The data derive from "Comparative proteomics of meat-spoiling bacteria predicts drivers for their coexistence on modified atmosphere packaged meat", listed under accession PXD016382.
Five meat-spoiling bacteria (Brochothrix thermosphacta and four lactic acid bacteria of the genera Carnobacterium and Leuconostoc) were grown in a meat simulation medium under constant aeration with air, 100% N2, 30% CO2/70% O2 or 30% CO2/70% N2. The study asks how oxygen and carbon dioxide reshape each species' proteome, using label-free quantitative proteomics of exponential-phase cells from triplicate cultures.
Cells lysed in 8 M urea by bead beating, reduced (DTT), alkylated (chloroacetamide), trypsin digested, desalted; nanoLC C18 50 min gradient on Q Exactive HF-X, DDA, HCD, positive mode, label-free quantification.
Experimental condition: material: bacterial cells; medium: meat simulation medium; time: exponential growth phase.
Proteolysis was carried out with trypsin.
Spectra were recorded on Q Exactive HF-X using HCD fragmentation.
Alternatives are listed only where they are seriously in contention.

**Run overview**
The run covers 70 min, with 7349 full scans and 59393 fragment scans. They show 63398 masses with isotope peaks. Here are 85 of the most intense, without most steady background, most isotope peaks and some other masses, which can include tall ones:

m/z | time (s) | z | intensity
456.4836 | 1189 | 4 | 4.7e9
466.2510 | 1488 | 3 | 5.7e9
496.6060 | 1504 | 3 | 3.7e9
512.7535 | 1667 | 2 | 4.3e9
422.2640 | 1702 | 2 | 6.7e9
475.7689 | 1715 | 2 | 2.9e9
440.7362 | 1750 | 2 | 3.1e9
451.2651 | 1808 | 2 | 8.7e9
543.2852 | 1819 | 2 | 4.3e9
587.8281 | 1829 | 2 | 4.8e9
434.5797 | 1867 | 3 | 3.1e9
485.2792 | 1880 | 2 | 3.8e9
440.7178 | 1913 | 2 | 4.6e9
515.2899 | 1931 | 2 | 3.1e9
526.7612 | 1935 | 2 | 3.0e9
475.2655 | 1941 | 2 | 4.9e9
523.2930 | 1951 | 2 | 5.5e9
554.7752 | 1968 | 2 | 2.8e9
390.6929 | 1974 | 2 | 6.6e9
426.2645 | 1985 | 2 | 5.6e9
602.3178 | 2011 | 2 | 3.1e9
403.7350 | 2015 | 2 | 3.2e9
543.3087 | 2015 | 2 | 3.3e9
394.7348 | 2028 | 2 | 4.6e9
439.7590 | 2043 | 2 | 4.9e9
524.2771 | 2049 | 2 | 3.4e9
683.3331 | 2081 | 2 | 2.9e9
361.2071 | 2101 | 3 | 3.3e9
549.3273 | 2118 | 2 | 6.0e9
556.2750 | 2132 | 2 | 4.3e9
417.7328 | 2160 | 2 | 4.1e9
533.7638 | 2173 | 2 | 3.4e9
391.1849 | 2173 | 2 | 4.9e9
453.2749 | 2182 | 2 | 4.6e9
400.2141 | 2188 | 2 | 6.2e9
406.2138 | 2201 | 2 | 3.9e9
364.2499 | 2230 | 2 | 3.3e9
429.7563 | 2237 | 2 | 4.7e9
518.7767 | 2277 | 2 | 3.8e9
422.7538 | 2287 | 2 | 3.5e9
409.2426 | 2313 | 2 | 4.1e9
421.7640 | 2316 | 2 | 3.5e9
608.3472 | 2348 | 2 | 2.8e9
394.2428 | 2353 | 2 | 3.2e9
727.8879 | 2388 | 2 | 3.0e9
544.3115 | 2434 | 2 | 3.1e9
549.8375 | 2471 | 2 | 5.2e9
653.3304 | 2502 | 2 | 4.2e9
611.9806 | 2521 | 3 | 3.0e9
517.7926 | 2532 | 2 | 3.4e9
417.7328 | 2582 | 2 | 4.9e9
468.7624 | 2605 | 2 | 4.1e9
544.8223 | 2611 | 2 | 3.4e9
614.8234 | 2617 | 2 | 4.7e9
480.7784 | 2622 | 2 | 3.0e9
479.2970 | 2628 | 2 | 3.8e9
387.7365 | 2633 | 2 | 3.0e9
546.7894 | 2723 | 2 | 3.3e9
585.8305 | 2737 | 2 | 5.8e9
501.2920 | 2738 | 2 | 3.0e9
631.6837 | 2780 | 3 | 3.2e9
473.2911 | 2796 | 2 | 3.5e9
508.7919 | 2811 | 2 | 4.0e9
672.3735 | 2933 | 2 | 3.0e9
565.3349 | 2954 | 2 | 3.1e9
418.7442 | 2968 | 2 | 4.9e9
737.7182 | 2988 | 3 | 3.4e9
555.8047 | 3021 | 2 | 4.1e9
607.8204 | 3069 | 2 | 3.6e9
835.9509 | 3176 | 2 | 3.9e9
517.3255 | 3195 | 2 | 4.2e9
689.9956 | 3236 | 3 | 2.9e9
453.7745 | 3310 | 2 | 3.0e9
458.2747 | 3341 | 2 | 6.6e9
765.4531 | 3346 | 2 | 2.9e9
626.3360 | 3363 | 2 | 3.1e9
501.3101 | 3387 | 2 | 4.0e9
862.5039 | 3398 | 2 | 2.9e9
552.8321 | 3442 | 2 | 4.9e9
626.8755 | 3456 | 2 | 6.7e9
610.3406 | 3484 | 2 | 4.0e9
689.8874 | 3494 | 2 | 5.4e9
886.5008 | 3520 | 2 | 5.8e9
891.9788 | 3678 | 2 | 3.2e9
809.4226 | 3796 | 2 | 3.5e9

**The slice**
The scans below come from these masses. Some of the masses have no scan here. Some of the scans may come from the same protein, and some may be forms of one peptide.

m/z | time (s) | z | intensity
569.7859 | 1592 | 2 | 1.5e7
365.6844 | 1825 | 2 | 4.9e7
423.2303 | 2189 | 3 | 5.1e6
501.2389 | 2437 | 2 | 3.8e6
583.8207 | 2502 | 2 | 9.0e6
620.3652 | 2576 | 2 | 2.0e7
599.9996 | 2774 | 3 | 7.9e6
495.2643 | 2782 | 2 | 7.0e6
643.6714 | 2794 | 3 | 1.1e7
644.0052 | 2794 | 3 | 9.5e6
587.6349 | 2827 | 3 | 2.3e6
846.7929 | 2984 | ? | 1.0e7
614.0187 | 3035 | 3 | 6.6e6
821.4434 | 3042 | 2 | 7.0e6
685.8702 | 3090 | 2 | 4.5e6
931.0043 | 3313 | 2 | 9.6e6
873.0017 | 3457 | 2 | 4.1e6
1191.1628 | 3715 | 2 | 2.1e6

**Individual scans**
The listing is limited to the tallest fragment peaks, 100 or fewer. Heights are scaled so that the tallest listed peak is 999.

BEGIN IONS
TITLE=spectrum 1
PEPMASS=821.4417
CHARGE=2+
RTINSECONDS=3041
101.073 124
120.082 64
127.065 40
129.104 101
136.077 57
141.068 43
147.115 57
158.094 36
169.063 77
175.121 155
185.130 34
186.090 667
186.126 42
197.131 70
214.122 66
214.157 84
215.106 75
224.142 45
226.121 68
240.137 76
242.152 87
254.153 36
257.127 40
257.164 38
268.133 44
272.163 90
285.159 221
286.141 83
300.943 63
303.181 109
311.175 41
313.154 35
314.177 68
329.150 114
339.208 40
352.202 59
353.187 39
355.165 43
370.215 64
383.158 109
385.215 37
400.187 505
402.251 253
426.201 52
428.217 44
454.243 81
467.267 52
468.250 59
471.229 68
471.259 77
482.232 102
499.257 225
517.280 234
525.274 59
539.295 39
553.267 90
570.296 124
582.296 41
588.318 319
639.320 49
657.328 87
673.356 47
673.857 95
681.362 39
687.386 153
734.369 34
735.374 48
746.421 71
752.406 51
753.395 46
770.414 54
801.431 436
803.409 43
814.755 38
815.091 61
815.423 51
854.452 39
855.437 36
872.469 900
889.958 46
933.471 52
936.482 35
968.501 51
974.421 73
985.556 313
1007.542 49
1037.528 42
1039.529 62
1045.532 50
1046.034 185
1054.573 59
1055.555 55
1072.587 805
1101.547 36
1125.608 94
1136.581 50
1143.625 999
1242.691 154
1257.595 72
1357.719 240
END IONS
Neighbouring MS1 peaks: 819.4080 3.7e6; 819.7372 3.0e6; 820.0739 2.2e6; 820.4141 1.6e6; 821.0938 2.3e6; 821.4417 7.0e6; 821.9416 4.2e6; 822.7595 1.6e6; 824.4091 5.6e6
Marked peaks:
m/z 175.121: y1 +R
m/z 303.181: y2 +Q
m/z 402.251: y3 +V
m/z 517.280: y4 +D
m/z 588.318: y5 +A
m/z 687.386: y6 +V
m/z 801.431: y7 +N
m/z 872.469: y8 +A
m/z 985.556: y9 +L
m/z 1072.587: y10 +S
m/z 1143.625: y11 +A
m/z 1242.691: y12 +V
m/z 1357.719: y13 +D
m/z 186.090: b2 +AN
m/z 285.159: b3 +V
m/z 400.187: b4 +D
m/z 499.257: b5 +V
m/z 570.296: b6 +A
m/z 657.328: b7 +S
m/z 770.414: b8 +L
m/z 1054.573: b11 +ANV
m/z 1125.608: b12 +A
m/z 854.452: y8-H2O
m/z 855.437: y8-NH3
m/z 1055.555: y10-NH3
m/z 169.063: b2-NH3
m/z 268.133: b3-NH3
m/z 383.158: b4-NH3
m/z 482.232: b5-NH3
m/z 553.267: b6-NH3
m/z 639.320: b7-H2O
m/z 752.406: b8-H2O
m/z 158.094: a2
m/z 257.164: a3
m/z 471.259: a5
m/z 185.130: internal-LA
m/z 186.126: internal-NV-CO
m/z 214.122: internal-NV
m/z 215.106: internal-VD
m/z 254.153: internal-ASL-H2O
m/z 272.163: internal-ASL
m/z 286.141: internal-DVA
m/z 314.177: internal-VDV
m/z 329.150: internal-NVD
m/z 385.215: internal-VDVA
m/z 428.217: internal-NVDV
m/z 101.073: Imm-Q
Shortlist:
- ANVDVASLANVADVQR 99%
From: Duplicated ATPase component MtsB of energizing module of methionine-regulated ECF transporter (C122C_1589, A0ABM9V774)

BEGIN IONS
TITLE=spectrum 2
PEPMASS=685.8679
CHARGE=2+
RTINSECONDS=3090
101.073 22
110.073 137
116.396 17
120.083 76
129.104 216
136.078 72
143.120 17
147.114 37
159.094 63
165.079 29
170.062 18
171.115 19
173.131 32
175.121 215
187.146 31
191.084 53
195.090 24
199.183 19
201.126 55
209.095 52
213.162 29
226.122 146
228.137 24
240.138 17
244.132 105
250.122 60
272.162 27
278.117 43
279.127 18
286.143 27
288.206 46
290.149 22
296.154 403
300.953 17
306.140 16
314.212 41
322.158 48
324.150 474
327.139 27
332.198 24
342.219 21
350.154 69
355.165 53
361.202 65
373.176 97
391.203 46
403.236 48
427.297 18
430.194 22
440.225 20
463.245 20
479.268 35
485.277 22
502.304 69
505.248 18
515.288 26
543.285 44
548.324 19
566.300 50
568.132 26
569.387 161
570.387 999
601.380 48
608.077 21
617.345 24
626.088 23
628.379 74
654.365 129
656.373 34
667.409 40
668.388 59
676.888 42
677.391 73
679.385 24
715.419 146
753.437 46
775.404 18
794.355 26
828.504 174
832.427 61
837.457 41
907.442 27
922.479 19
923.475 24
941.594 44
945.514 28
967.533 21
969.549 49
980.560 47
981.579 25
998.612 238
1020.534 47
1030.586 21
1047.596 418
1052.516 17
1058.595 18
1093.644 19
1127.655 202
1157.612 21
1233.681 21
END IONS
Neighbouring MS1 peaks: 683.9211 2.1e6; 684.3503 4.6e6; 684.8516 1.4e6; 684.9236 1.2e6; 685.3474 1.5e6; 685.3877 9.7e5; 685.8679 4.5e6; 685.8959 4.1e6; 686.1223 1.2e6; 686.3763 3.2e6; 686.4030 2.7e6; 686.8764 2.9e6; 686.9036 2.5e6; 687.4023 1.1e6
Marked peaks:
m/z 147.114: y1 +K
m/z 332.198: y3 +GQ
m/z 479.268: y4 +F
m/z 566.300: y5 +S
m/z 679.385: y6 +L
m/z 837.457: y8 +SA
m/z 1047.596: y10 +PI
m/z 1233.681: y11 +W
m/z 617.345: y11++
m/z 324.150: b2 +HW
m/z 129.104: y1-H2O
m/z 306.140: b2-H2O
m/z 296.154: a2
m/z 272.162: internal-ISA
m/z 101.073: Imm-Q
m/z 110.073: Imm-H
m/z 120.083: Imm-F
m/z 159.094: Imm-W
Shortlist:
- HWPISALSFGQK 90%
From: Duplicated ATPase component MtsB of energizing module of methionine-regulated ECF transporter (C122C_1589, A0ABM9V774)
Likely interfering peptide: DKEGLLNVVIDR, charge 2, m/z 685.90; its peaks: y1 175.121, b2 244.132, y2 290.149, b3 373.176, y3 403.236, y4 502.304, b5 543.285, b6 656.373, y6 715.419, y7 828.504, y8 941.594, y9 998.612, y10 1127.655

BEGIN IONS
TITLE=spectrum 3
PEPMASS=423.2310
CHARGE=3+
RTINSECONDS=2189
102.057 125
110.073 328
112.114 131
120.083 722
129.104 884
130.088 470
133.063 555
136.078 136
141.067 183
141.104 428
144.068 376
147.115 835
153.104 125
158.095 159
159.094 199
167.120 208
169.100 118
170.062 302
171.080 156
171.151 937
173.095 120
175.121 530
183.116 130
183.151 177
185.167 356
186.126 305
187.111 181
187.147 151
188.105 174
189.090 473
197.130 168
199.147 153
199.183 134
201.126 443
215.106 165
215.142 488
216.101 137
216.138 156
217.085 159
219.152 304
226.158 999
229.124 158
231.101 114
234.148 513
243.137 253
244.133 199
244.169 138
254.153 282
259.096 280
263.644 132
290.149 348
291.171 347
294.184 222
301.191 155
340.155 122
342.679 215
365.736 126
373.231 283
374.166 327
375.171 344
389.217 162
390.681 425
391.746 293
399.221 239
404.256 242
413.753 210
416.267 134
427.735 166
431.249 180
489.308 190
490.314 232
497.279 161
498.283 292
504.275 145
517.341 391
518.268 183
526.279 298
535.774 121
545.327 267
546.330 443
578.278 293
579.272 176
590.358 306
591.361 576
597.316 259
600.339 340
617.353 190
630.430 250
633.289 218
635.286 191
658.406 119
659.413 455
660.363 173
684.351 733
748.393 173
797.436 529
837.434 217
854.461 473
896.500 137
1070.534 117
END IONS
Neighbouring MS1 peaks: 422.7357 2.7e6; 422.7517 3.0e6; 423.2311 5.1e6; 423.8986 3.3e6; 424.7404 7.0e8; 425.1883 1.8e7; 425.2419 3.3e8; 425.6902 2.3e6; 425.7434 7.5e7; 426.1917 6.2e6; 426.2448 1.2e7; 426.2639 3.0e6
Marked peaks:
m/z 175.121: y1 +R
m/z 290.149: y2 +D
m/z 389.217: y3 +V
m/z 526.279: y4 +H
m/z 263.644: y4++
m/z 597.316: y5 +A
m/z 684.351: y6 +S
m/z 342.679: y6++
m/z 797.436: y7 +L
m/z 399.221: y7++
m/z 896.500: y8 +V
m/z 243.137: b2 +IE
m/z 158.095: y1-NH3
m/z 504.275: y9-H2O++
m/z 215.142: a2
m/z 102.057: Imm-E
m/z 110.073: Imm-H
Shortlist:
- IEEVLSAHVDR 99%
From: Duplicated ATPase component MtsB of energizing module of methionine-regulated ECF transporter (C122C_1589, A0ABM9V774)

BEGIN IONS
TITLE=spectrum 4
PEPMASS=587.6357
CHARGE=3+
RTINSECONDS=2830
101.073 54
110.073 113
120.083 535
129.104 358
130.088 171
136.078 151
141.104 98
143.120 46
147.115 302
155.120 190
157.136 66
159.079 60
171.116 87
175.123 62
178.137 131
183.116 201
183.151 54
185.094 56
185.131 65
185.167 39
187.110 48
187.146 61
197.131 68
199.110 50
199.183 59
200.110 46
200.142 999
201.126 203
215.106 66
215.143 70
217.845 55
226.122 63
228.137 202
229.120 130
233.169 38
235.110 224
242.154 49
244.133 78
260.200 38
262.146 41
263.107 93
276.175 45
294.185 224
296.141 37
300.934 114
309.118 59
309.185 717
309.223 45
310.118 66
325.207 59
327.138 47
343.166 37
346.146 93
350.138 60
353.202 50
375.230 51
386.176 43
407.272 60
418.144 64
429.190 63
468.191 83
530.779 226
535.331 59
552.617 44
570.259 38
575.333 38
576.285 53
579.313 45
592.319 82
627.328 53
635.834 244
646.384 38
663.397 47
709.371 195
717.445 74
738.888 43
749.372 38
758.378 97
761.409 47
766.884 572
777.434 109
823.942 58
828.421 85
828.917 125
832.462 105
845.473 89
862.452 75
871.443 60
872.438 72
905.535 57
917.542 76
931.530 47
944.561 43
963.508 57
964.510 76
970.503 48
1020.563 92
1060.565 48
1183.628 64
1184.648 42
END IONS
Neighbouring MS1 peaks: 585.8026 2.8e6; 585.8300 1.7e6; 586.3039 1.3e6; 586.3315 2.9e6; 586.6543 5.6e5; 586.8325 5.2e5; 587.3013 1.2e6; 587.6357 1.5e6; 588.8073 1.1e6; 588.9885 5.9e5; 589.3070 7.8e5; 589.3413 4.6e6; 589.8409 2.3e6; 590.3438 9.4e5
Marked peaks:
m/z 147.115: y1 +K
m/z 294.185: y2 +F
m/z 407.272: y3 +L
m/z 535.331: y4 +Q
m/z 663.397: y5 +Q
m/z 777.434: y6 +N
m/z 905.535: y7 +K
m/z 1020.563: y8 +D
m/z 1183.628: y9 +Y
m/z 592.319: y9++
m/z 635.834: y10++ +S
m/z 709.371: y11++ +F
m/z 766.884: y12++ +D
m/z 228.137: b2 +NI
m/z 343.166: b3 +D
m/z 129.104: y1-H2O
m/z 130.088: y1-NH3
m/z 276.175: y2-H2O
m/z 200.142: a2
m/z 350.138: internal-DFS
m/z 101.073: Imm-Q
m/z 120.083: Imm-F
m/z 136.078: Imm-Y
Shortlist:
- NIDFSYDKNQQLFK picked at isotope +1 99%
From: Duplicated ATPase component MtsB of energizing module of methionine-regulated ECF transporter (C122C_1589, A0ABM9V774)

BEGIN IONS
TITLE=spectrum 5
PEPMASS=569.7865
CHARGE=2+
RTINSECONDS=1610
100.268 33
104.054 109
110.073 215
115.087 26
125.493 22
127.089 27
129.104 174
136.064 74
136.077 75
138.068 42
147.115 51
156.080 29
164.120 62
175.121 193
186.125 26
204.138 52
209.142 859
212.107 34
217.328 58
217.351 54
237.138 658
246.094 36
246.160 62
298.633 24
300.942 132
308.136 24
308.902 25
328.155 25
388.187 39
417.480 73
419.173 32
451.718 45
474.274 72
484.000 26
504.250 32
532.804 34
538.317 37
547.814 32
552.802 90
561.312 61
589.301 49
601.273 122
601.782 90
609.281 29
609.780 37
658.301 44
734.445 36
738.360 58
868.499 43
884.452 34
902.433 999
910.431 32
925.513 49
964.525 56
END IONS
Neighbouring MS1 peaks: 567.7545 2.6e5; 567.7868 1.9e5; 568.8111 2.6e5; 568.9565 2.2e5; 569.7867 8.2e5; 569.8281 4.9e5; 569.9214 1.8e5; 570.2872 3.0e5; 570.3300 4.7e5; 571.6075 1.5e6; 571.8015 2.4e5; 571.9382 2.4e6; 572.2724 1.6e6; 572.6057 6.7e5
Marked peaks:
m/z 175.121: y1 +R
m/z 246.160: y2 +A
m/z 474.274: y4 +VE
m/z 589.301: y5 +D
m/z 902.433: y8 +PTD
m/z 451.718: y8++
m/z 237.138: b2 +HV
m/z 209.142: a2
m/z 110.073: Imm-H
Shortlist:
- HVPTDDVEAR 95%
From: Duplicated ATPase component MtsB of energizing module of methionine-regulated ECF transporter (C122C_1589, A0ABM9V774)

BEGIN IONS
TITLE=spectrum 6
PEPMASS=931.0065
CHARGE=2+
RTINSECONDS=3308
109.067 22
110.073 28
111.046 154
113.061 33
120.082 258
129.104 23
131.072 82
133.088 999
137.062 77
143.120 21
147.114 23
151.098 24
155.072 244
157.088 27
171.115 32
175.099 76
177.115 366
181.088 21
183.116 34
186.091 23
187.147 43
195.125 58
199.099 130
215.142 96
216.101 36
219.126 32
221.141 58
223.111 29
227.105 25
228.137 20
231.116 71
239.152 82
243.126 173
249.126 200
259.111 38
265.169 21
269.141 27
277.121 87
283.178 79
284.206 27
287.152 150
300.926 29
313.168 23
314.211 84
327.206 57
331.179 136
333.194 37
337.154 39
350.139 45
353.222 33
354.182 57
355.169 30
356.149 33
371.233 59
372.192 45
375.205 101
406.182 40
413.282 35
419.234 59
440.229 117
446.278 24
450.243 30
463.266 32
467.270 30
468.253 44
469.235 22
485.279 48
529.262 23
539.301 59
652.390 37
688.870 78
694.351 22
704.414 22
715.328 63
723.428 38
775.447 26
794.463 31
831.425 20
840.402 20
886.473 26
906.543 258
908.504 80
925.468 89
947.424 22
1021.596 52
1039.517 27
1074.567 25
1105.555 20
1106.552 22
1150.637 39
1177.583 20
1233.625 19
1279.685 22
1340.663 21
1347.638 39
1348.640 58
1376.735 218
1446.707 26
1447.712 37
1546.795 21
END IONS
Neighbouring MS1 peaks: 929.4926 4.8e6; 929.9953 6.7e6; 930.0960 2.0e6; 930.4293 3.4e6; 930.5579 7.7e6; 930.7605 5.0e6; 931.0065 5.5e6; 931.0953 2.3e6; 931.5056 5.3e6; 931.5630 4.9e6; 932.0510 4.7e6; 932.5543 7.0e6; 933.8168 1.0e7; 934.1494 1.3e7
Marked peaks:
m/z 440.229: y4
m/z 539.301: y5 +V
m/z 652.390: y6 +I
m/z 723.428: y7 +A
m/z 794.463: y8 +A
m/z 908.504: y9 +N
m/z 1021.596: y10 +L
m/z 1150.637: y11 +E
m/z 1279.685: y12 +E
m/z 1376.735: y13 +P
m/z 688.870: y13++
m/z 171.115: b2 +LG
m/z 284.206: b3 +I
m/z 371.233: b4 +S
m/z 485.279: b5 +N
m/z 228.137: y2-H2O
m/z 353.222: b4-H2O
m/z 467.270: b5-H2O
m/z 468.253: b5-NH3
m/z 694.351: b7-NH3
m/z 143.120: a2
m/z 110.073: Imm-H
Shortlist:
- LGISNPEELNAAIVHGQV 99%
From: Duplicated ATPase component MtsB of energizing module of methionine-regulated ECF transporter (C122C_1589, A0ABM9V774)
Likely interfering peptide: TLVVVDEDNENAILSAR, charge 2, m/z 929.49; its peaks: b2 215.142, b3 314.211, y3 333.194, b4 413.282, y4 446.278

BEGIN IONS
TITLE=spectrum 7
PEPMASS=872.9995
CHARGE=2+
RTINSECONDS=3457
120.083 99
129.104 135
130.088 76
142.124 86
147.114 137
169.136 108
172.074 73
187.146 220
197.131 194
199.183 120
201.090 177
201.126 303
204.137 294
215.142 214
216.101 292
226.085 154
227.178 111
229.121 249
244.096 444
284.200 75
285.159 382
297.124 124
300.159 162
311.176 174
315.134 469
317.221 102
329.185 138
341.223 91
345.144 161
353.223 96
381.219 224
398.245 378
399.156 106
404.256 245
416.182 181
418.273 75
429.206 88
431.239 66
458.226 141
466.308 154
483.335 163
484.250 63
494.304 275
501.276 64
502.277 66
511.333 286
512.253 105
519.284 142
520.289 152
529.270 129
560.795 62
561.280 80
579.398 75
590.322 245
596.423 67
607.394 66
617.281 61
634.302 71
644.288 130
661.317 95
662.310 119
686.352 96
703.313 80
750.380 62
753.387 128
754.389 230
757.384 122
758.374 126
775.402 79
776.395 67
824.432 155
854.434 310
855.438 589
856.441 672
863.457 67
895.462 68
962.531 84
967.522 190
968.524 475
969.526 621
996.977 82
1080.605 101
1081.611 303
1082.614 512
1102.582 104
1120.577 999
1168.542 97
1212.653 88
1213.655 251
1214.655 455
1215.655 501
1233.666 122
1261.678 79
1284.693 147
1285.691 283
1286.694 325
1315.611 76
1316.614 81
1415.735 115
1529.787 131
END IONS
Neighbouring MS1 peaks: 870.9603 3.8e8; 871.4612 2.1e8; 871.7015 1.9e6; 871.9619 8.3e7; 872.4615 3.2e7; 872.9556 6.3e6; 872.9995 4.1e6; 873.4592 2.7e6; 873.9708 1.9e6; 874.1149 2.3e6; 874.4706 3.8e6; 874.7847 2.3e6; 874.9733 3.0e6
Marked peaks:
m/z 147.114: y1 +K
m/z 204.137: y2 +G
m/z 418.273: y4 +IT
m/z 590.322: y6 +GD
m/z 824.432: y8 +YA
m/z 895.462: y9 +A
m/z 1120.577: y11 +PQ
m/z 560.795: y11++
m/z 1233.666: y12 +I
m/z 227.178: b2 +LL
m/z 341.223: b3 +N
m/z 398.245: b4 +G
m/z 511.333: b5 +L
m/z 129.104: y1-H2O
m/z 130.088: y1-NH3
m/z 1215.655: y12-H2O
m/z 381.219: b4-NH3
m/z 494.304: b5-NH3
m/z 607.394: b6-NH3
m/z 199.183: a2
m/z 483.335: a5
m/z 244.096: internal-AGD
m/z 284.200: internal-GLI
m/z 285.159: internal-LNG
Shortlist:
- LLNGLIPQAYAGDITGK picked at isotope +1 98%
From: Duplicated ATPase component MtsB of energizing module of methionine-regulated ECF transporter (C122C_1589, A0ABM9V774)

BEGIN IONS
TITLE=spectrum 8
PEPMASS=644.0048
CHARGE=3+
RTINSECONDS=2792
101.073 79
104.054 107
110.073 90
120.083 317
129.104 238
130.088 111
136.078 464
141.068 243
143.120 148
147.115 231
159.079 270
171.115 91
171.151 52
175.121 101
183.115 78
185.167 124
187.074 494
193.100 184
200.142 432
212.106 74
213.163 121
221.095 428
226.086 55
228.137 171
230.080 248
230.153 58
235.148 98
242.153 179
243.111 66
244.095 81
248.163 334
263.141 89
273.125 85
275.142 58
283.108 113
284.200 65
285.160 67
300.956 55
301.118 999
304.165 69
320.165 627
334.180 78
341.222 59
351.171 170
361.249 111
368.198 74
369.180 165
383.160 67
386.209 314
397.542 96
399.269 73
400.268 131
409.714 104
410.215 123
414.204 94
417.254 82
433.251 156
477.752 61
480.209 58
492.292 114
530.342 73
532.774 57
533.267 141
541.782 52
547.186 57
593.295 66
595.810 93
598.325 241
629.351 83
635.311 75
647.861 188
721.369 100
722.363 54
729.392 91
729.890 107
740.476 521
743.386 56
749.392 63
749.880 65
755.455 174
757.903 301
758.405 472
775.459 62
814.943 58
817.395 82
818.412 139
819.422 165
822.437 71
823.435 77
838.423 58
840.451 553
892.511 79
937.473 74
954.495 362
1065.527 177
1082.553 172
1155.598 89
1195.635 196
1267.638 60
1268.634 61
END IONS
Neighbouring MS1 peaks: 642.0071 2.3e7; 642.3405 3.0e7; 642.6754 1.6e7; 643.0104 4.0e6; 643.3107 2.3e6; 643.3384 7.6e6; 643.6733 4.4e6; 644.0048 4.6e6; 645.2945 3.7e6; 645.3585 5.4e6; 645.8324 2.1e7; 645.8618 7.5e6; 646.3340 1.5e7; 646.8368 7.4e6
Marked peaks:
m/z 147.115: y1 +K
m/z 248.163: y2 +T
m/z 361.249: y3 +I
m/z 492.292: y4 +M
m/z 629.351: y5 +H
m/z 840.451: y7 +PN
m/z 954.495: y8 +N
m/z 477.752: y8++
m/z 1082.553: y9 +Q
m/z 541.782: y9++
m/z 1195.635: y10 +L
m/z 598.325: y10++
m/z 647.861: y11++ +V
m/z 729.392: y12++ +Y
m/z 757.903: y13++ +G
m/z 187.074: b2 +AD
m/z 301.118: b3 +N
m/z 414.204: b4 +I
m/z 129.104: y1-H2O
m/z 130.088: y1-NH3
m/z 230.153: y2-H2O
m/z 822.437: y7-H2O
m/z 937.473: y8-NH3
m/z 1065.527: y9-NH3
m/z 532.774: y9-H2O++
m/z 533.267: y9-NH3++
m/z 749.392: y13-NH3++
m/z 283.108: b3-H2O
m/z 159.079: a2
m/z 273.125: a3
m/z 386.209: a4
m/z 143.120: internal-IG-CO
m/z 171.115: internal-IG
m/z 185.167: internal-VL-CO
m/z 193.100: internal-GY-CO
m/z 200.142: internal-NI-CO
m/z 212.106: internal-NP
m/z 213.163: internal-VL
m/z 221.095: internal-GY
m/z 228.137: internal-NI
m/z 230.080: internal-DN
m/z 235.148: internal-YV-CO
m/z 242.153: internal-LQ
m/z 243.111: internal-QN
m/z 263.141: internal-YV
m/z 285.160: internal-NIG
m/z 320.165: internal-GYV
m/z 334.180: internal-IGY
m/z 341.222: internal-VLQ
m/z 433.251: internal-IGYV
m/z 480.209: internal-PNHM
m/z 593.295: internal-PNHMI
m/z 101.073: Imm-Q
m/z 104.054: Imm-M
m/z 110.073: Imm-H
m/z 136.078: Imm-Y
m/z 729.890: y12++ M+1
m/z 758.405: y13++ M+1
m/z 823.435: y7-H2O M+1
Shortlist:
- ADNIGYVLQNPNHMITK picked at isotope +2 99%
From: Duplicated ATPase component MtsB of energizing module of methionine-regulated ECF transporter (C122C_1589, A0ABM9V774)

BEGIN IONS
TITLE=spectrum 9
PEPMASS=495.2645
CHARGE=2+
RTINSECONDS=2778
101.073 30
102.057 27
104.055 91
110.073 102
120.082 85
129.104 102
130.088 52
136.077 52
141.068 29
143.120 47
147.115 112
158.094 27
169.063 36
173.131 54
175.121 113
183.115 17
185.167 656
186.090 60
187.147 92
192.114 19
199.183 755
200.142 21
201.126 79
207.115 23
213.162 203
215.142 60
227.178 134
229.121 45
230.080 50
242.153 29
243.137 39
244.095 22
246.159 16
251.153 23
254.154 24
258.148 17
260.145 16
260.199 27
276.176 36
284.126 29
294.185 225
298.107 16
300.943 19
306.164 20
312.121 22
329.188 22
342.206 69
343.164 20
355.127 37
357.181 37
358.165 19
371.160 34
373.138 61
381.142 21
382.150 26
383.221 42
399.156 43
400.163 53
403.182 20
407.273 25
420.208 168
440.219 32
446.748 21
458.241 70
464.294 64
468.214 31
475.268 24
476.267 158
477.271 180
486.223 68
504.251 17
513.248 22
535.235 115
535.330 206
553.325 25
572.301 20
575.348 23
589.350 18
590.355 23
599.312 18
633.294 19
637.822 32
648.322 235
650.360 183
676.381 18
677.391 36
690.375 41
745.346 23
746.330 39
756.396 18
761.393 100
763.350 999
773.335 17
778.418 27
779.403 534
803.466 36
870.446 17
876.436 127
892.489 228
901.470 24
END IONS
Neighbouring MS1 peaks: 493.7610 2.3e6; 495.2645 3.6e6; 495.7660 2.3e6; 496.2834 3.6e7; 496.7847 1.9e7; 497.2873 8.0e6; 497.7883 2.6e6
Marked peaks:
m/z 175.121: y1 +R
m/z 306.164: y2 +M
m/z 420.208: y3 +N
m/z 535.235: y4 +D
m/z 648.322: y5 +L
m/z 763.350: y6 +D
m/z 876.436: y7 +I
m/z 227.178: b2 +LI
m/z 342.206: b3 +D
m/z 158.094: y1-NH3
m/z 403.182: y3-NH3
m/z 745.346: y6-H2O
m/z 746.330: y6-NH3
m/z 199.183: a2
m/z 343.164: internal-LDN
m/z 104.055: Imm-M
Shortlist:
- LIDLDNMR 99%
From: Duplicated ATPase component MtsB of energizing module of methionine-regulated ECF transporter (C122C_1589, A0ABM9V774)

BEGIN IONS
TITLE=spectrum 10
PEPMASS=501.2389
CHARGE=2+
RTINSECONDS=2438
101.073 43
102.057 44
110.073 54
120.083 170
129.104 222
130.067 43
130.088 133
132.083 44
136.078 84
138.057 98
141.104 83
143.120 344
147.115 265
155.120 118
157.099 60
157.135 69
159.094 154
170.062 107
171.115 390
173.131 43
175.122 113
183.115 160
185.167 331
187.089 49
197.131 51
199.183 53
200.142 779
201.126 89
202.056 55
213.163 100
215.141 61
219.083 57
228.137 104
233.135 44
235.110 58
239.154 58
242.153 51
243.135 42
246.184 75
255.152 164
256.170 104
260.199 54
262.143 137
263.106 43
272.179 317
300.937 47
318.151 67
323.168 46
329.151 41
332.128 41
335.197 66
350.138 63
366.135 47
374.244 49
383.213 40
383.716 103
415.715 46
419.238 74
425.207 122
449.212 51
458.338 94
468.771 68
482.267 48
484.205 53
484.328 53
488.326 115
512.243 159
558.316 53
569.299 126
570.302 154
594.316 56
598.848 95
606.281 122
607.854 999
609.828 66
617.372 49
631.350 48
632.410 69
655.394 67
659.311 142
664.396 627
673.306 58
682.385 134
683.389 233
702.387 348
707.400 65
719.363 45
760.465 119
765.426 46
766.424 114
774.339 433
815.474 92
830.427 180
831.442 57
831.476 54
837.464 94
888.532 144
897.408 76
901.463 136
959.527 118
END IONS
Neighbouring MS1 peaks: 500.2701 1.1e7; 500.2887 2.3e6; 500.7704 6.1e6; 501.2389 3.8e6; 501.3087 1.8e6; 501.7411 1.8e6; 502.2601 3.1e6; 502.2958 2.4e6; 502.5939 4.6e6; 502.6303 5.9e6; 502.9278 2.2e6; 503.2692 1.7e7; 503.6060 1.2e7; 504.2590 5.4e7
Marked peaks:
m/z 147.115: y1 +K
m/z 262.143: y2 +D
m/z 425.207: y3 +Y
m/z 512.243: y4 +S
m/z 659.311: y5 +F
m/z 774.339: y6 +D
m/z 228.137: b2 +NI
m/z 129.104: y1-H2O
m/z 130.088: y1-NH3
m/z 200.142: a2
m/z 332.128: internal-DFS-H2O
m/z 350.138: internal-DFS
m/z 366.135: internal-SYD
m/z 120.083: Imm-F
m/z 136.078: Imm-Y
Shortlist:
- NIDFSYDK 99%
From: Duplicated ATPase component MtsB of energizing module of methionine-regulated ECF transporter (C122C_1589, A0ABM9V774)
Likely interfering peptide: VAM[Oxidation]LSFSTK, charge 2, m/z 500.27; its peaks: b2 171.115, b3 318.151, y3 335.197, y4 482.267, y5 569.299, y6 682.385

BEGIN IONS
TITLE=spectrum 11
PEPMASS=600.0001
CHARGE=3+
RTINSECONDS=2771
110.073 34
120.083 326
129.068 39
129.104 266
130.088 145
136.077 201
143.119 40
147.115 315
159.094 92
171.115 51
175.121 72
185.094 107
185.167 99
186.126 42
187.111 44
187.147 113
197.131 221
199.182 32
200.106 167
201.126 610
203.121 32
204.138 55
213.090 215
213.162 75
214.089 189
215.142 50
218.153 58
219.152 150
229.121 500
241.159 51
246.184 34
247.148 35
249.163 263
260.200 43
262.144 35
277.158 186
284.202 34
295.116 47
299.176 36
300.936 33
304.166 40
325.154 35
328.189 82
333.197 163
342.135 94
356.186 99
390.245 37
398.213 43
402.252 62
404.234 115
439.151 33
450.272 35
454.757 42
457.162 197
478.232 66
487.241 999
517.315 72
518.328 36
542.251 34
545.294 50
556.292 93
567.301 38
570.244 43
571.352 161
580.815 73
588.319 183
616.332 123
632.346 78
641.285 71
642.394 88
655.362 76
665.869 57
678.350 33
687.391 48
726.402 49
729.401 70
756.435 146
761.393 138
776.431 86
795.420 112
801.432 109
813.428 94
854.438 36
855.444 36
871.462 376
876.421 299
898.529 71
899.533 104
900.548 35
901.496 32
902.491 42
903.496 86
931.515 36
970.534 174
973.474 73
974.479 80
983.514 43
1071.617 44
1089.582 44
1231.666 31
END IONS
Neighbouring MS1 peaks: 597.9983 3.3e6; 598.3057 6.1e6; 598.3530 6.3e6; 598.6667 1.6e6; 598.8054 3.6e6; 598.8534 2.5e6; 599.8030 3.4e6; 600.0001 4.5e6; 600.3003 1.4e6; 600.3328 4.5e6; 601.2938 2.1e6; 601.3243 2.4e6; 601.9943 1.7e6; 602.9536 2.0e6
Compared with scan 1, the neutral mass is about 156.11 Da heavier. Recurring here: that scan's y1, y3, y5, y6 and y7. Shifted by that mass: scan 1's b4 to 556.292 (b5 here), b5 to 655.362 (b6 here), b6 to 726.402 (b7 here), b7 to 813.428 (b8 here).
Marked peaks:
m/z 175.121: y1 +R
m/z 402.252: y3 +VQ
m/z 588.319: y5 +AD
m/z 687.391: y6 +V
m/z 801.432: y7 +N
m/z 556.292: b5
m/z 655.362: b6 +V
m/z 726.402: b7 +A
m/z 813.428: b8 +S
m/z 855.444: y8-NH3
m/z 795.420: b8-H2O
m/z 398.213: b8-H2O++
m/z 454.757: b9-H2O++
Shortlist:
- RANVDVASLANVADVQR 90%
From: Duplicated ATPase component MtsB of energizing module of methionine-regulated ECF transporter (C122C_1589, A0ABM9V774)

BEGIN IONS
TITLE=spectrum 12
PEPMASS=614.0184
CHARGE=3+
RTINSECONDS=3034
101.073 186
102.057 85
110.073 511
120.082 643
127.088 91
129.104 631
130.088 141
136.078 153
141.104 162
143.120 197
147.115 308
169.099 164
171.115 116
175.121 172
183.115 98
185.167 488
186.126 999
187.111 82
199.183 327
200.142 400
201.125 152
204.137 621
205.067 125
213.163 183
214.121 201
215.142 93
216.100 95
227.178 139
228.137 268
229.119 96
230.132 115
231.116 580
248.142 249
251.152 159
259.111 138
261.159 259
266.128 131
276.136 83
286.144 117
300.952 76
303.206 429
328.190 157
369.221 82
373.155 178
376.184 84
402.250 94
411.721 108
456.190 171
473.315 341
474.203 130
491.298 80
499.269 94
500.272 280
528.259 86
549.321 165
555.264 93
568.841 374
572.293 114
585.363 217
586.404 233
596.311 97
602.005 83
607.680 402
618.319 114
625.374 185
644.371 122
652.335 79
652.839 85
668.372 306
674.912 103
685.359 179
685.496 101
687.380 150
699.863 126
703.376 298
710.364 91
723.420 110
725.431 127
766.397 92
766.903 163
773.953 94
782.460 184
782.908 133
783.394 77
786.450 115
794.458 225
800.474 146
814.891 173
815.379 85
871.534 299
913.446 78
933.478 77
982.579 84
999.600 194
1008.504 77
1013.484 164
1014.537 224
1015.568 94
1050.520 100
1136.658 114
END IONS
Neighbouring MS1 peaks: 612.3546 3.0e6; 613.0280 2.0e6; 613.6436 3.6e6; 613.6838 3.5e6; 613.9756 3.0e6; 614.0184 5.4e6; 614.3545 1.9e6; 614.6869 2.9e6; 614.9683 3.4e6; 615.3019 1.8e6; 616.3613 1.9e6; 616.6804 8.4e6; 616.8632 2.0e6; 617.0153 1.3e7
Marked peaks:
m/z 147.115: y1 +K
m/z 204.137: y2 +G
m/z 303.206: y3 +V
m/z 473.315: y5 +GI
m/z 586.404: y6 +L
m/z 871.534: y9 +GEV
m/z 999.600: y10 +Q
m/z 1136.658: y11 +H
m/z 568.841: y11++
m/z 625.374: y12++ +I
m/z 674.912: y13++ +V
m/z 725.431: y14++ +T
m/z 782.460: y15++ +N
m/z 276.136: b2 +QF
m/z 703.376: b6
m/z 129.104: y1-H2O
m/z 130.088: y1-NH3
m/z 186.126: y2-H2O
m/z 187.111: y2-NH3
m/z 982.579: y10-NH3
m/z 491.298: y10-H2O++
m/z 773.953: y15-NH3++
m/z 259.111: b2-NH3
m/z 373.155: b3-NH3
m/z 474.203: b4-NH3
m/z 572.293: b5-H2O
m/z 411.721: b7-H2O++
m/z 1008.504: b9-NH3
m/z 618.319: b11-H2O++
m/z 101.073: a1
m/z 248.142: a2
m/z 607.680: prec-H2O+++
m/z 286.144: internal-GEV
m/z 102.057: Imm-E
m/z 110.073: Imm-H
m/z 120.082: Imm-F
Shortlist:
- QFNTVIHQGEVLGIVGK picked at isotope +1 99%
From: Duplicated ATPase component MtsB of energizing module of methionine-regulated ECF transporter (C122C_1589, A0ABM9V774)

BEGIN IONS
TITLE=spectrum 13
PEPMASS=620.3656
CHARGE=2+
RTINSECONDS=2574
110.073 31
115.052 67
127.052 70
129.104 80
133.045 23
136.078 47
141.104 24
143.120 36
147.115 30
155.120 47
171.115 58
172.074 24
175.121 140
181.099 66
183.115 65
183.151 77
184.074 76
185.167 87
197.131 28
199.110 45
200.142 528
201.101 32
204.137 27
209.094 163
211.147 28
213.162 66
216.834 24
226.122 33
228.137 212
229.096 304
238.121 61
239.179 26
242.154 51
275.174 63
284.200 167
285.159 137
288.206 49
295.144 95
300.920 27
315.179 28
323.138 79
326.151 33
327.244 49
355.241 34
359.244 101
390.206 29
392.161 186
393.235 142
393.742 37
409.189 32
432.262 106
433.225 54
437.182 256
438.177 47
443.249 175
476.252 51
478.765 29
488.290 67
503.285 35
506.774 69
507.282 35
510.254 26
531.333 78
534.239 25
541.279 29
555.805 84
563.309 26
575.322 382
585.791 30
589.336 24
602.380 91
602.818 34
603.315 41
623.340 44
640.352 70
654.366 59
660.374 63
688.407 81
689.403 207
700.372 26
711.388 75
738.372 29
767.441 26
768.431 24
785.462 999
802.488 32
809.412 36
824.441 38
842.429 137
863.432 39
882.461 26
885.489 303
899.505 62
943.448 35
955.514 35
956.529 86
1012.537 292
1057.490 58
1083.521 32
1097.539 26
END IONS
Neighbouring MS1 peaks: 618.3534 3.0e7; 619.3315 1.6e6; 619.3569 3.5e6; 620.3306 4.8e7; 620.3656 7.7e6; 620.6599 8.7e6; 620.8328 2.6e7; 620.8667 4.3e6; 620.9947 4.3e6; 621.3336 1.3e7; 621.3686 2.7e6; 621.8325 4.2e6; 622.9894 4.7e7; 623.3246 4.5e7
Marked peaks:
m/z 147.115: y1 +K
m/z 275.174: y2 +Q
m/z 476.252: y5 +SGG
m/z 589.336: y6 +L
m/z 660.374: y7 +A
m/z 885.489: y9 +PQ
m/z 443.249: y9++
m/z 956.529: y10 +A
m/z 478.765: y10++
m/z 171.115: b2 +LG
m/z 284.200: b3 +L
m/z 355.241: b4 +A
m/z 129.104: y1-H2O
m/z 143.120: a2
m/z 327.244: a4
Shortlist:
- LGLAPQALSGGQK 90%
From: Duplicated ATPase component MtsB of energizing module of methionine-regulated ECF transporter (C122C_1589, A0ABM9V774)
Likely interfering peptide: NIGIMAHIDAGK, charge 2, m/z 620.34; its peaks: y2 204.137, b2 228.137, b3 285.159, y4 390.206, y5 503.285, y6 640.352, y7 711.388, y8 842.429, y9 955.514, y10 1012.537

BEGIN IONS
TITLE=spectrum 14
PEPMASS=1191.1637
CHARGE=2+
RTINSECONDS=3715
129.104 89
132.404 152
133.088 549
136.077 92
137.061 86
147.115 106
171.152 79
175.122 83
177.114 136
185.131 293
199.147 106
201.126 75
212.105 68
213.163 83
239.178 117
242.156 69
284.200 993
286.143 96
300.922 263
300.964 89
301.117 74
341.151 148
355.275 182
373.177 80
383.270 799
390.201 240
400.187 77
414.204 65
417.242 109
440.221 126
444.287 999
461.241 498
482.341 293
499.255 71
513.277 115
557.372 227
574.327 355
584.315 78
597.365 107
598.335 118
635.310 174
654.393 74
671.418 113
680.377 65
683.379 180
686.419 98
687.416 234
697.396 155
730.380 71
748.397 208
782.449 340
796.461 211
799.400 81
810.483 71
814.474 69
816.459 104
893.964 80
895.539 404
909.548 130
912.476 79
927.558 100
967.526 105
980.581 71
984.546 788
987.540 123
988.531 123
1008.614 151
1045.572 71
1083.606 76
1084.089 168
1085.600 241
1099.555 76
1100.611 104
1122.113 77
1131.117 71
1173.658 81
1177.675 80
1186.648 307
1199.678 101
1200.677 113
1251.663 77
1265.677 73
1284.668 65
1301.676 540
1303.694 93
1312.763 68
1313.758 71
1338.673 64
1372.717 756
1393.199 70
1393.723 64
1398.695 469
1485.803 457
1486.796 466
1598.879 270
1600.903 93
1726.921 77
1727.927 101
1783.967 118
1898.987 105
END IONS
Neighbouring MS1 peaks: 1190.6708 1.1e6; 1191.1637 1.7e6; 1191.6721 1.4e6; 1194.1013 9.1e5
Marked peaks:
m/z 147.115: y1 +K
m/z 390.201: y3 +NE
m/z 461.241: y4 +A
m/z 574.327: y5 +L
m/z 687.416: y6 +L
m/z 816.459: y7 +E
m/z 984.546: y9 +PA
m/z 1085.600: y10 +T
m/z 1186.648: y11 +T
m/z 1301.676: y12 +D
m/z 1372.717: y13 +A
m/z 1485.803: y14 +L
m/z 1598.879: y15 +L
m/z 1726.921: y16 +Q
m/z 1783.967: y17 +G
m/z 1898.987: y18 +D
m/z 185.131: b2 +AL
m/z 284.200: b3 +V
m/z 383.270: b4 +V
m/z 482.341: b5 +V
m/z 597.365: b6 +D
m/z 654.393: b7 +G
m/z 782.449: b8 +Q
m/z 895.539: b9 +L
m/z 1008.614: b10 +L
m/z 129.104: y1-H2O
m/z 373.177: y3-NH3
m/z 967.526: y9-NH3
m/z 1177.675: b12-NH3
m/z 355.275: a4
m/z 171.152: internal-VV-CO
m/z 199.147: internal-VV
m/z 213.163: internal-LV
m/z 301.117: internal-DGQ
m/z 400.187: internal-VDGQ
m/z 414.204: internal-DGQL
m/z 1486.796: y14 M+1
m/z 1727.927: y16 M+1
Shortlist:
- ALVVVDGQLLADTTPAELLANEK picked at isotope +1 99%
From: Duplicated ATPase component MtsB of energizing module of methionine-regulated ECF transporter (C122C_1589, A0ABM9V774)

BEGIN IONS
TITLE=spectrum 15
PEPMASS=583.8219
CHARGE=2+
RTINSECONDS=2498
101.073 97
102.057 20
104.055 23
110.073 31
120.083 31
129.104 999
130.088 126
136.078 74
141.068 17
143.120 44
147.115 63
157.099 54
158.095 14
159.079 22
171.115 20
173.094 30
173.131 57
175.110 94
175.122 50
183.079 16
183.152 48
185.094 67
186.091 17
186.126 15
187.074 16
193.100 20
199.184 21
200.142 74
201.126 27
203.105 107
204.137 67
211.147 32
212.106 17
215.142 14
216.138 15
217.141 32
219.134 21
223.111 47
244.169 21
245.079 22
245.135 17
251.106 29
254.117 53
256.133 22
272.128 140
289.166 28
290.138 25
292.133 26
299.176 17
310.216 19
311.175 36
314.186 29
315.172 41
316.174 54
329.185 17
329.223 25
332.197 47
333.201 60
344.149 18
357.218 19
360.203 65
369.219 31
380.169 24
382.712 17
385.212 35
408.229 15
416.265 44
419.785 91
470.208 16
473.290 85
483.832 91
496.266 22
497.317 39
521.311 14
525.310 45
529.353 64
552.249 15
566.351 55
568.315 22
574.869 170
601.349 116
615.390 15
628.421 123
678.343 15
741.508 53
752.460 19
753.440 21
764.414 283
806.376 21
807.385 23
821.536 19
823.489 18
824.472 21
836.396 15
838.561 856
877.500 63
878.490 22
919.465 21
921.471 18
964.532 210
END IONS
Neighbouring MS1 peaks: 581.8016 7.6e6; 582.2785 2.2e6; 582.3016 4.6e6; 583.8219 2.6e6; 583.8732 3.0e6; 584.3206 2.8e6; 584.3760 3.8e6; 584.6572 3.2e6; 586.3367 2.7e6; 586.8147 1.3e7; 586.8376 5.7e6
Marked peaks:
m/z 175.122: y1 +R
m/z 289.166: y2 +N
m/z 360.203: y3 +A
m/z 473.290: y4 +L
m/z 601.349: y5 +Q
m/z 764.414: y6 +Y
m/z 382.712: y6++
m/z 877.500: y7 +I
m/z 964.532: y8 +S
m/z 203.105: b2 +TT
m/z 290.138: b3 +S
m/z 158.095: y1-NH3
m/z 185.094: b2-H2O
m/z 272.128: b3-H2O
m/z 385.212: b4-H2O
m/z 175.110: a2
m/z 299.176: internal-LAN
m/z 101.073: Imm-Q
m/z 136.078: Imm-Y
Shortlist:
- TTSIYQLANR 99%
From: Duplicated ATPase component MtsB of energizing module of methionine-regulated ECF transporter (C122C_1589, A0ABM9V774)

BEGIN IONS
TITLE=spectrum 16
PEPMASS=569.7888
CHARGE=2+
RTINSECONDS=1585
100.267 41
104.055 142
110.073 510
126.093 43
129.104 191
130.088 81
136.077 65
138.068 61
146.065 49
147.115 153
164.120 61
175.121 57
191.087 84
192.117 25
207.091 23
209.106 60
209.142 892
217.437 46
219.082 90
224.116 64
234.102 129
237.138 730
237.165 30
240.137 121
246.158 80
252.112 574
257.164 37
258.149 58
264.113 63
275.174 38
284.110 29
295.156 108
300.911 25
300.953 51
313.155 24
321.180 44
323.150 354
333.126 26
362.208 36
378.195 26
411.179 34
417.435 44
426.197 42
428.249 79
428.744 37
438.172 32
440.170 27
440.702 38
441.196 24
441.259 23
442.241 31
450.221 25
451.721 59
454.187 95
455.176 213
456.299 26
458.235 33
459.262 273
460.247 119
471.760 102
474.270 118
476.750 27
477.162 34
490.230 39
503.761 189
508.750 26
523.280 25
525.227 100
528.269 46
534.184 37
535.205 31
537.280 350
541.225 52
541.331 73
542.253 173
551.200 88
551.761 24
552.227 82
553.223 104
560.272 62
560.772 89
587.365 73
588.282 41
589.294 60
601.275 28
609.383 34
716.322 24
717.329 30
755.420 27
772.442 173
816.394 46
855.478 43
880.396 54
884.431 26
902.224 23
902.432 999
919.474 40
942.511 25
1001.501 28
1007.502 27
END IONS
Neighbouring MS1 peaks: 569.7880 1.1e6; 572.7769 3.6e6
The same precursor as scan 5 and at about the same time. Recurring here: that scan's b2, y1, y2, y4, y5, y8 and y8++.
Marked peaks:
m/z 175.121: y1 +R
m/z 246.158: y2 +A
m/z 474.270: y4 +VE
m/z 589.294: y5 +D
m/z 295.156: y5++
m/z 902.432: y8 +PTD
m/z 451.721: y8++
m/z 1001.501: y9 +V
m/z 237.138: b2 +HV
m/z 884.431: y8-H2O
m/z 209.142: a2
m/z 560.772: prec-H2O++
m/z 110.073: Imm-H
Shortlist:
- HVPTDDVEAR 90%
From: Duplicated ATPase component MtsB of energizing module of methionine-regulated ECF transporter (C122C_1589, A0ABM9V774)

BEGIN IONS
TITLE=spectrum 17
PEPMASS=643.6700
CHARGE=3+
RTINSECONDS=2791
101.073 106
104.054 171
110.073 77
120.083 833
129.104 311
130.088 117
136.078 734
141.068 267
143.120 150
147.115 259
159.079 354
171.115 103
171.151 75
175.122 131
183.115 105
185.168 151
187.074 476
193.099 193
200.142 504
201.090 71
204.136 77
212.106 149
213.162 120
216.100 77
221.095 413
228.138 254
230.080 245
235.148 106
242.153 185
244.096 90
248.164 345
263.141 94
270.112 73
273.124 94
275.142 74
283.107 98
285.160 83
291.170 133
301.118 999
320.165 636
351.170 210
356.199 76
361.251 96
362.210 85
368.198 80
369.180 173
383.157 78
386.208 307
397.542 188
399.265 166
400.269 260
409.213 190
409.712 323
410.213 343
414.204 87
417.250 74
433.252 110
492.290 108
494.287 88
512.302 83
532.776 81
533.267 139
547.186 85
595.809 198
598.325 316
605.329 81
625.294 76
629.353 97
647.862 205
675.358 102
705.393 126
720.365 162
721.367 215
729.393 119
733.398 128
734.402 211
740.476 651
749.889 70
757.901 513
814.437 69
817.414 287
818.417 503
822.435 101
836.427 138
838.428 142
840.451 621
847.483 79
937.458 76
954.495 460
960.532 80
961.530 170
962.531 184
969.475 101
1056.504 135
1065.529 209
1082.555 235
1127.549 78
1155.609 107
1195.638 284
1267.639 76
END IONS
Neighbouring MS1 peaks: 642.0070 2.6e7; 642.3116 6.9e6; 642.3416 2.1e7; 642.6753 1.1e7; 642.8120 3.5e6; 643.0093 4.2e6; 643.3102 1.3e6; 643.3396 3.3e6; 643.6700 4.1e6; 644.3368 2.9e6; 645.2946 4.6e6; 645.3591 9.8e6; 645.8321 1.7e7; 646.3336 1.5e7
Marked peaks:
m/z 147.115: y1 +K
m/z 248.164: y2 +T
m/z 361.251: y3 +I
m/z 492.290: y4 +M
m/z 629.353: y5 +H
m/z 840.451: y7 +PN
m/z 954.495: y8 +N
m/z 1082.555: y9 +Q
m/z 1195.638: y10 +L
m/z 598.325: y10++
m/z 647.862: y11++ +V
m/z 729.393: y12++ +Y
m/z 757.901: y13++ +G
m/z 814.437: y14++ +I
m/z 187.074: b2 +AD
m/z 301.118: b3 +N
m/z 414.204: b4 +I
m/z 129.104: y1-H2O
m/z 130.088: y1-NH3
m/z 822.435: y7-H2O
m/z 1065.529: y9-NH3
m/z 532.776: y9-H2O++
m/z 533.267: y9-NH3++
m/z 283.107: b3-H2O
m/z 159.079: a2
m/z 273.124: a3
m/z 386.208: a4
m/z 285.160: internal-NIG
m/z 320.165: internal-GYV
m/z 356.199: internal-LQN
m/z 383.157: internal-NHM
m/z 433.252: internal-IGYV
m/z 101.073: Imm-Q
m/z 104.054: Imm-M
m/z 110.073: Imm-H
m/z 136.078: Imm-Y
Shortlist:
- ADNIGYVLQNPNHMITK picked at isotope +1 90%
From: Duplicated ATPase component MtsB of energizing module of methionine-regulated ECF transporter (C122C_1589, A0ABM9V774)
Likely interfering peptide: MGDNEPILLER, charge 2, m/z 643.83; its peaks: y1 175.122, y3 417.250, b5 547.186, y6 740.476, y10 1155.609

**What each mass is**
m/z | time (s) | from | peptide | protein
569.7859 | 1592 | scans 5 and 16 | HVPTDDVEAR | Duplicated ATPase component MtsB of energizing module of methionine-regulated ECF transporter (A0ABM9V774)
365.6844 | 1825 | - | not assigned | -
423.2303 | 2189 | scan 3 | IEEVLSAHVDR | Duplicated ATPase component MtsB of energizing module of methionine-regulated ECF transporter (A0ABM9V774)
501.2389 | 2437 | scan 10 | NIDFSYDK | Duplicated ATPase component MtsB of energizing module of methionine-regulated ECF transporter (A0ABM9V774)
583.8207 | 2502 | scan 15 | TTSIYQLANR | Duplicated ATPase component MtsB of energizing module of methionine-regulated ECF transporter (A0ABM9V774)
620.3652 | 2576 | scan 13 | LGLAPQALSGGQK | Duplicated ATPase component MtsB of energizing module of methionine-regulated ECF transporter (A0ABM9V774)
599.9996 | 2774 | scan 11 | RANVDVASLANVADVQR | Duplicated ATPase component MtsB of energizing module of methionine-regulated ECF transporter (A0ABM9V774)
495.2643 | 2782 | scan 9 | LIDLDNMR | Duplicated ATPase component MtsB of energizing module of methionine-regulated ECF transporter (A0ABM9V774)
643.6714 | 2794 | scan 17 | ADNIGYVLQNPNHMITK picked at isotope +1 | Duplicated ATPase component MtsB of energizing module of methionine-regulated ECF transporter (A0ABM9V774)
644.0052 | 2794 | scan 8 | ADNIGYVLQNPNHMITK picked at isotope +2 | Duplicated ATPase component MtsB of energizing module of methionine-regulated ECF transporter (A0ABM9V774)
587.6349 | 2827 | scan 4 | NIDFSYDKNQQLFK picked at isotope +1 | Duplicated ATPase component MtsB of energizing module of methionine-regulated ECF transporter (A0ABM9V774)
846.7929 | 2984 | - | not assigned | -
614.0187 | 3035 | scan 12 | QFNTVIHQGEVLGIVGK picked at isotope +1 | Duplicated ATPase component MtsB of energizing module of methionine-regulated ECF transporter (A0ABM9V774)
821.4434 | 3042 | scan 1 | ANVDVASLANVADVQR | Duplicated ATPase component MtsB of energizing module of methionine-regulated ECF transporter (A0ABM9V774)
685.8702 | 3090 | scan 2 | HWPISALSFGQK | Duplicated ATPase component MtsB of energizing module of methionine-regulated ECF transporter (A0ABM9V774)
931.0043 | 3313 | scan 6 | LGISNPEELNAAIVHGQV | Duplicated ATPase component MtsB of energizing module of methionine-regulated ECF transporter (A0ABM9V774)
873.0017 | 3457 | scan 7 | LLNGLIPQAYAGDITGK picked at isotope +1 | Duplicated ATPase component MtsB of energizing module of methionine-regulated ECF transporter (A0ABM9V774)
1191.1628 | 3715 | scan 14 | ALVVVDGQLLADTTPAELLANEK picked at isotope +1 | Duplicated ATPase component MtsB of energizing module of methionine-regulated ECF transporter (A0ABM9V774)

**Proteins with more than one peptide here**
- Scans 1, 2, 3, 4, 5, 6, 7, 8, 9, 10, 11, 12, 13, 14, 15, 16 and 17: 15 peptides of Duplicated ATPase component MtsB of energizing module of methionine-regulated ECF transporter (C122C_1589, A0ABM9V774). These scans cover residues 52-68, 139-151, 206-216, 256-272, 303-333, 372-388, 403-412, 419-438, 503-525 and 534-561 of its 561 residues.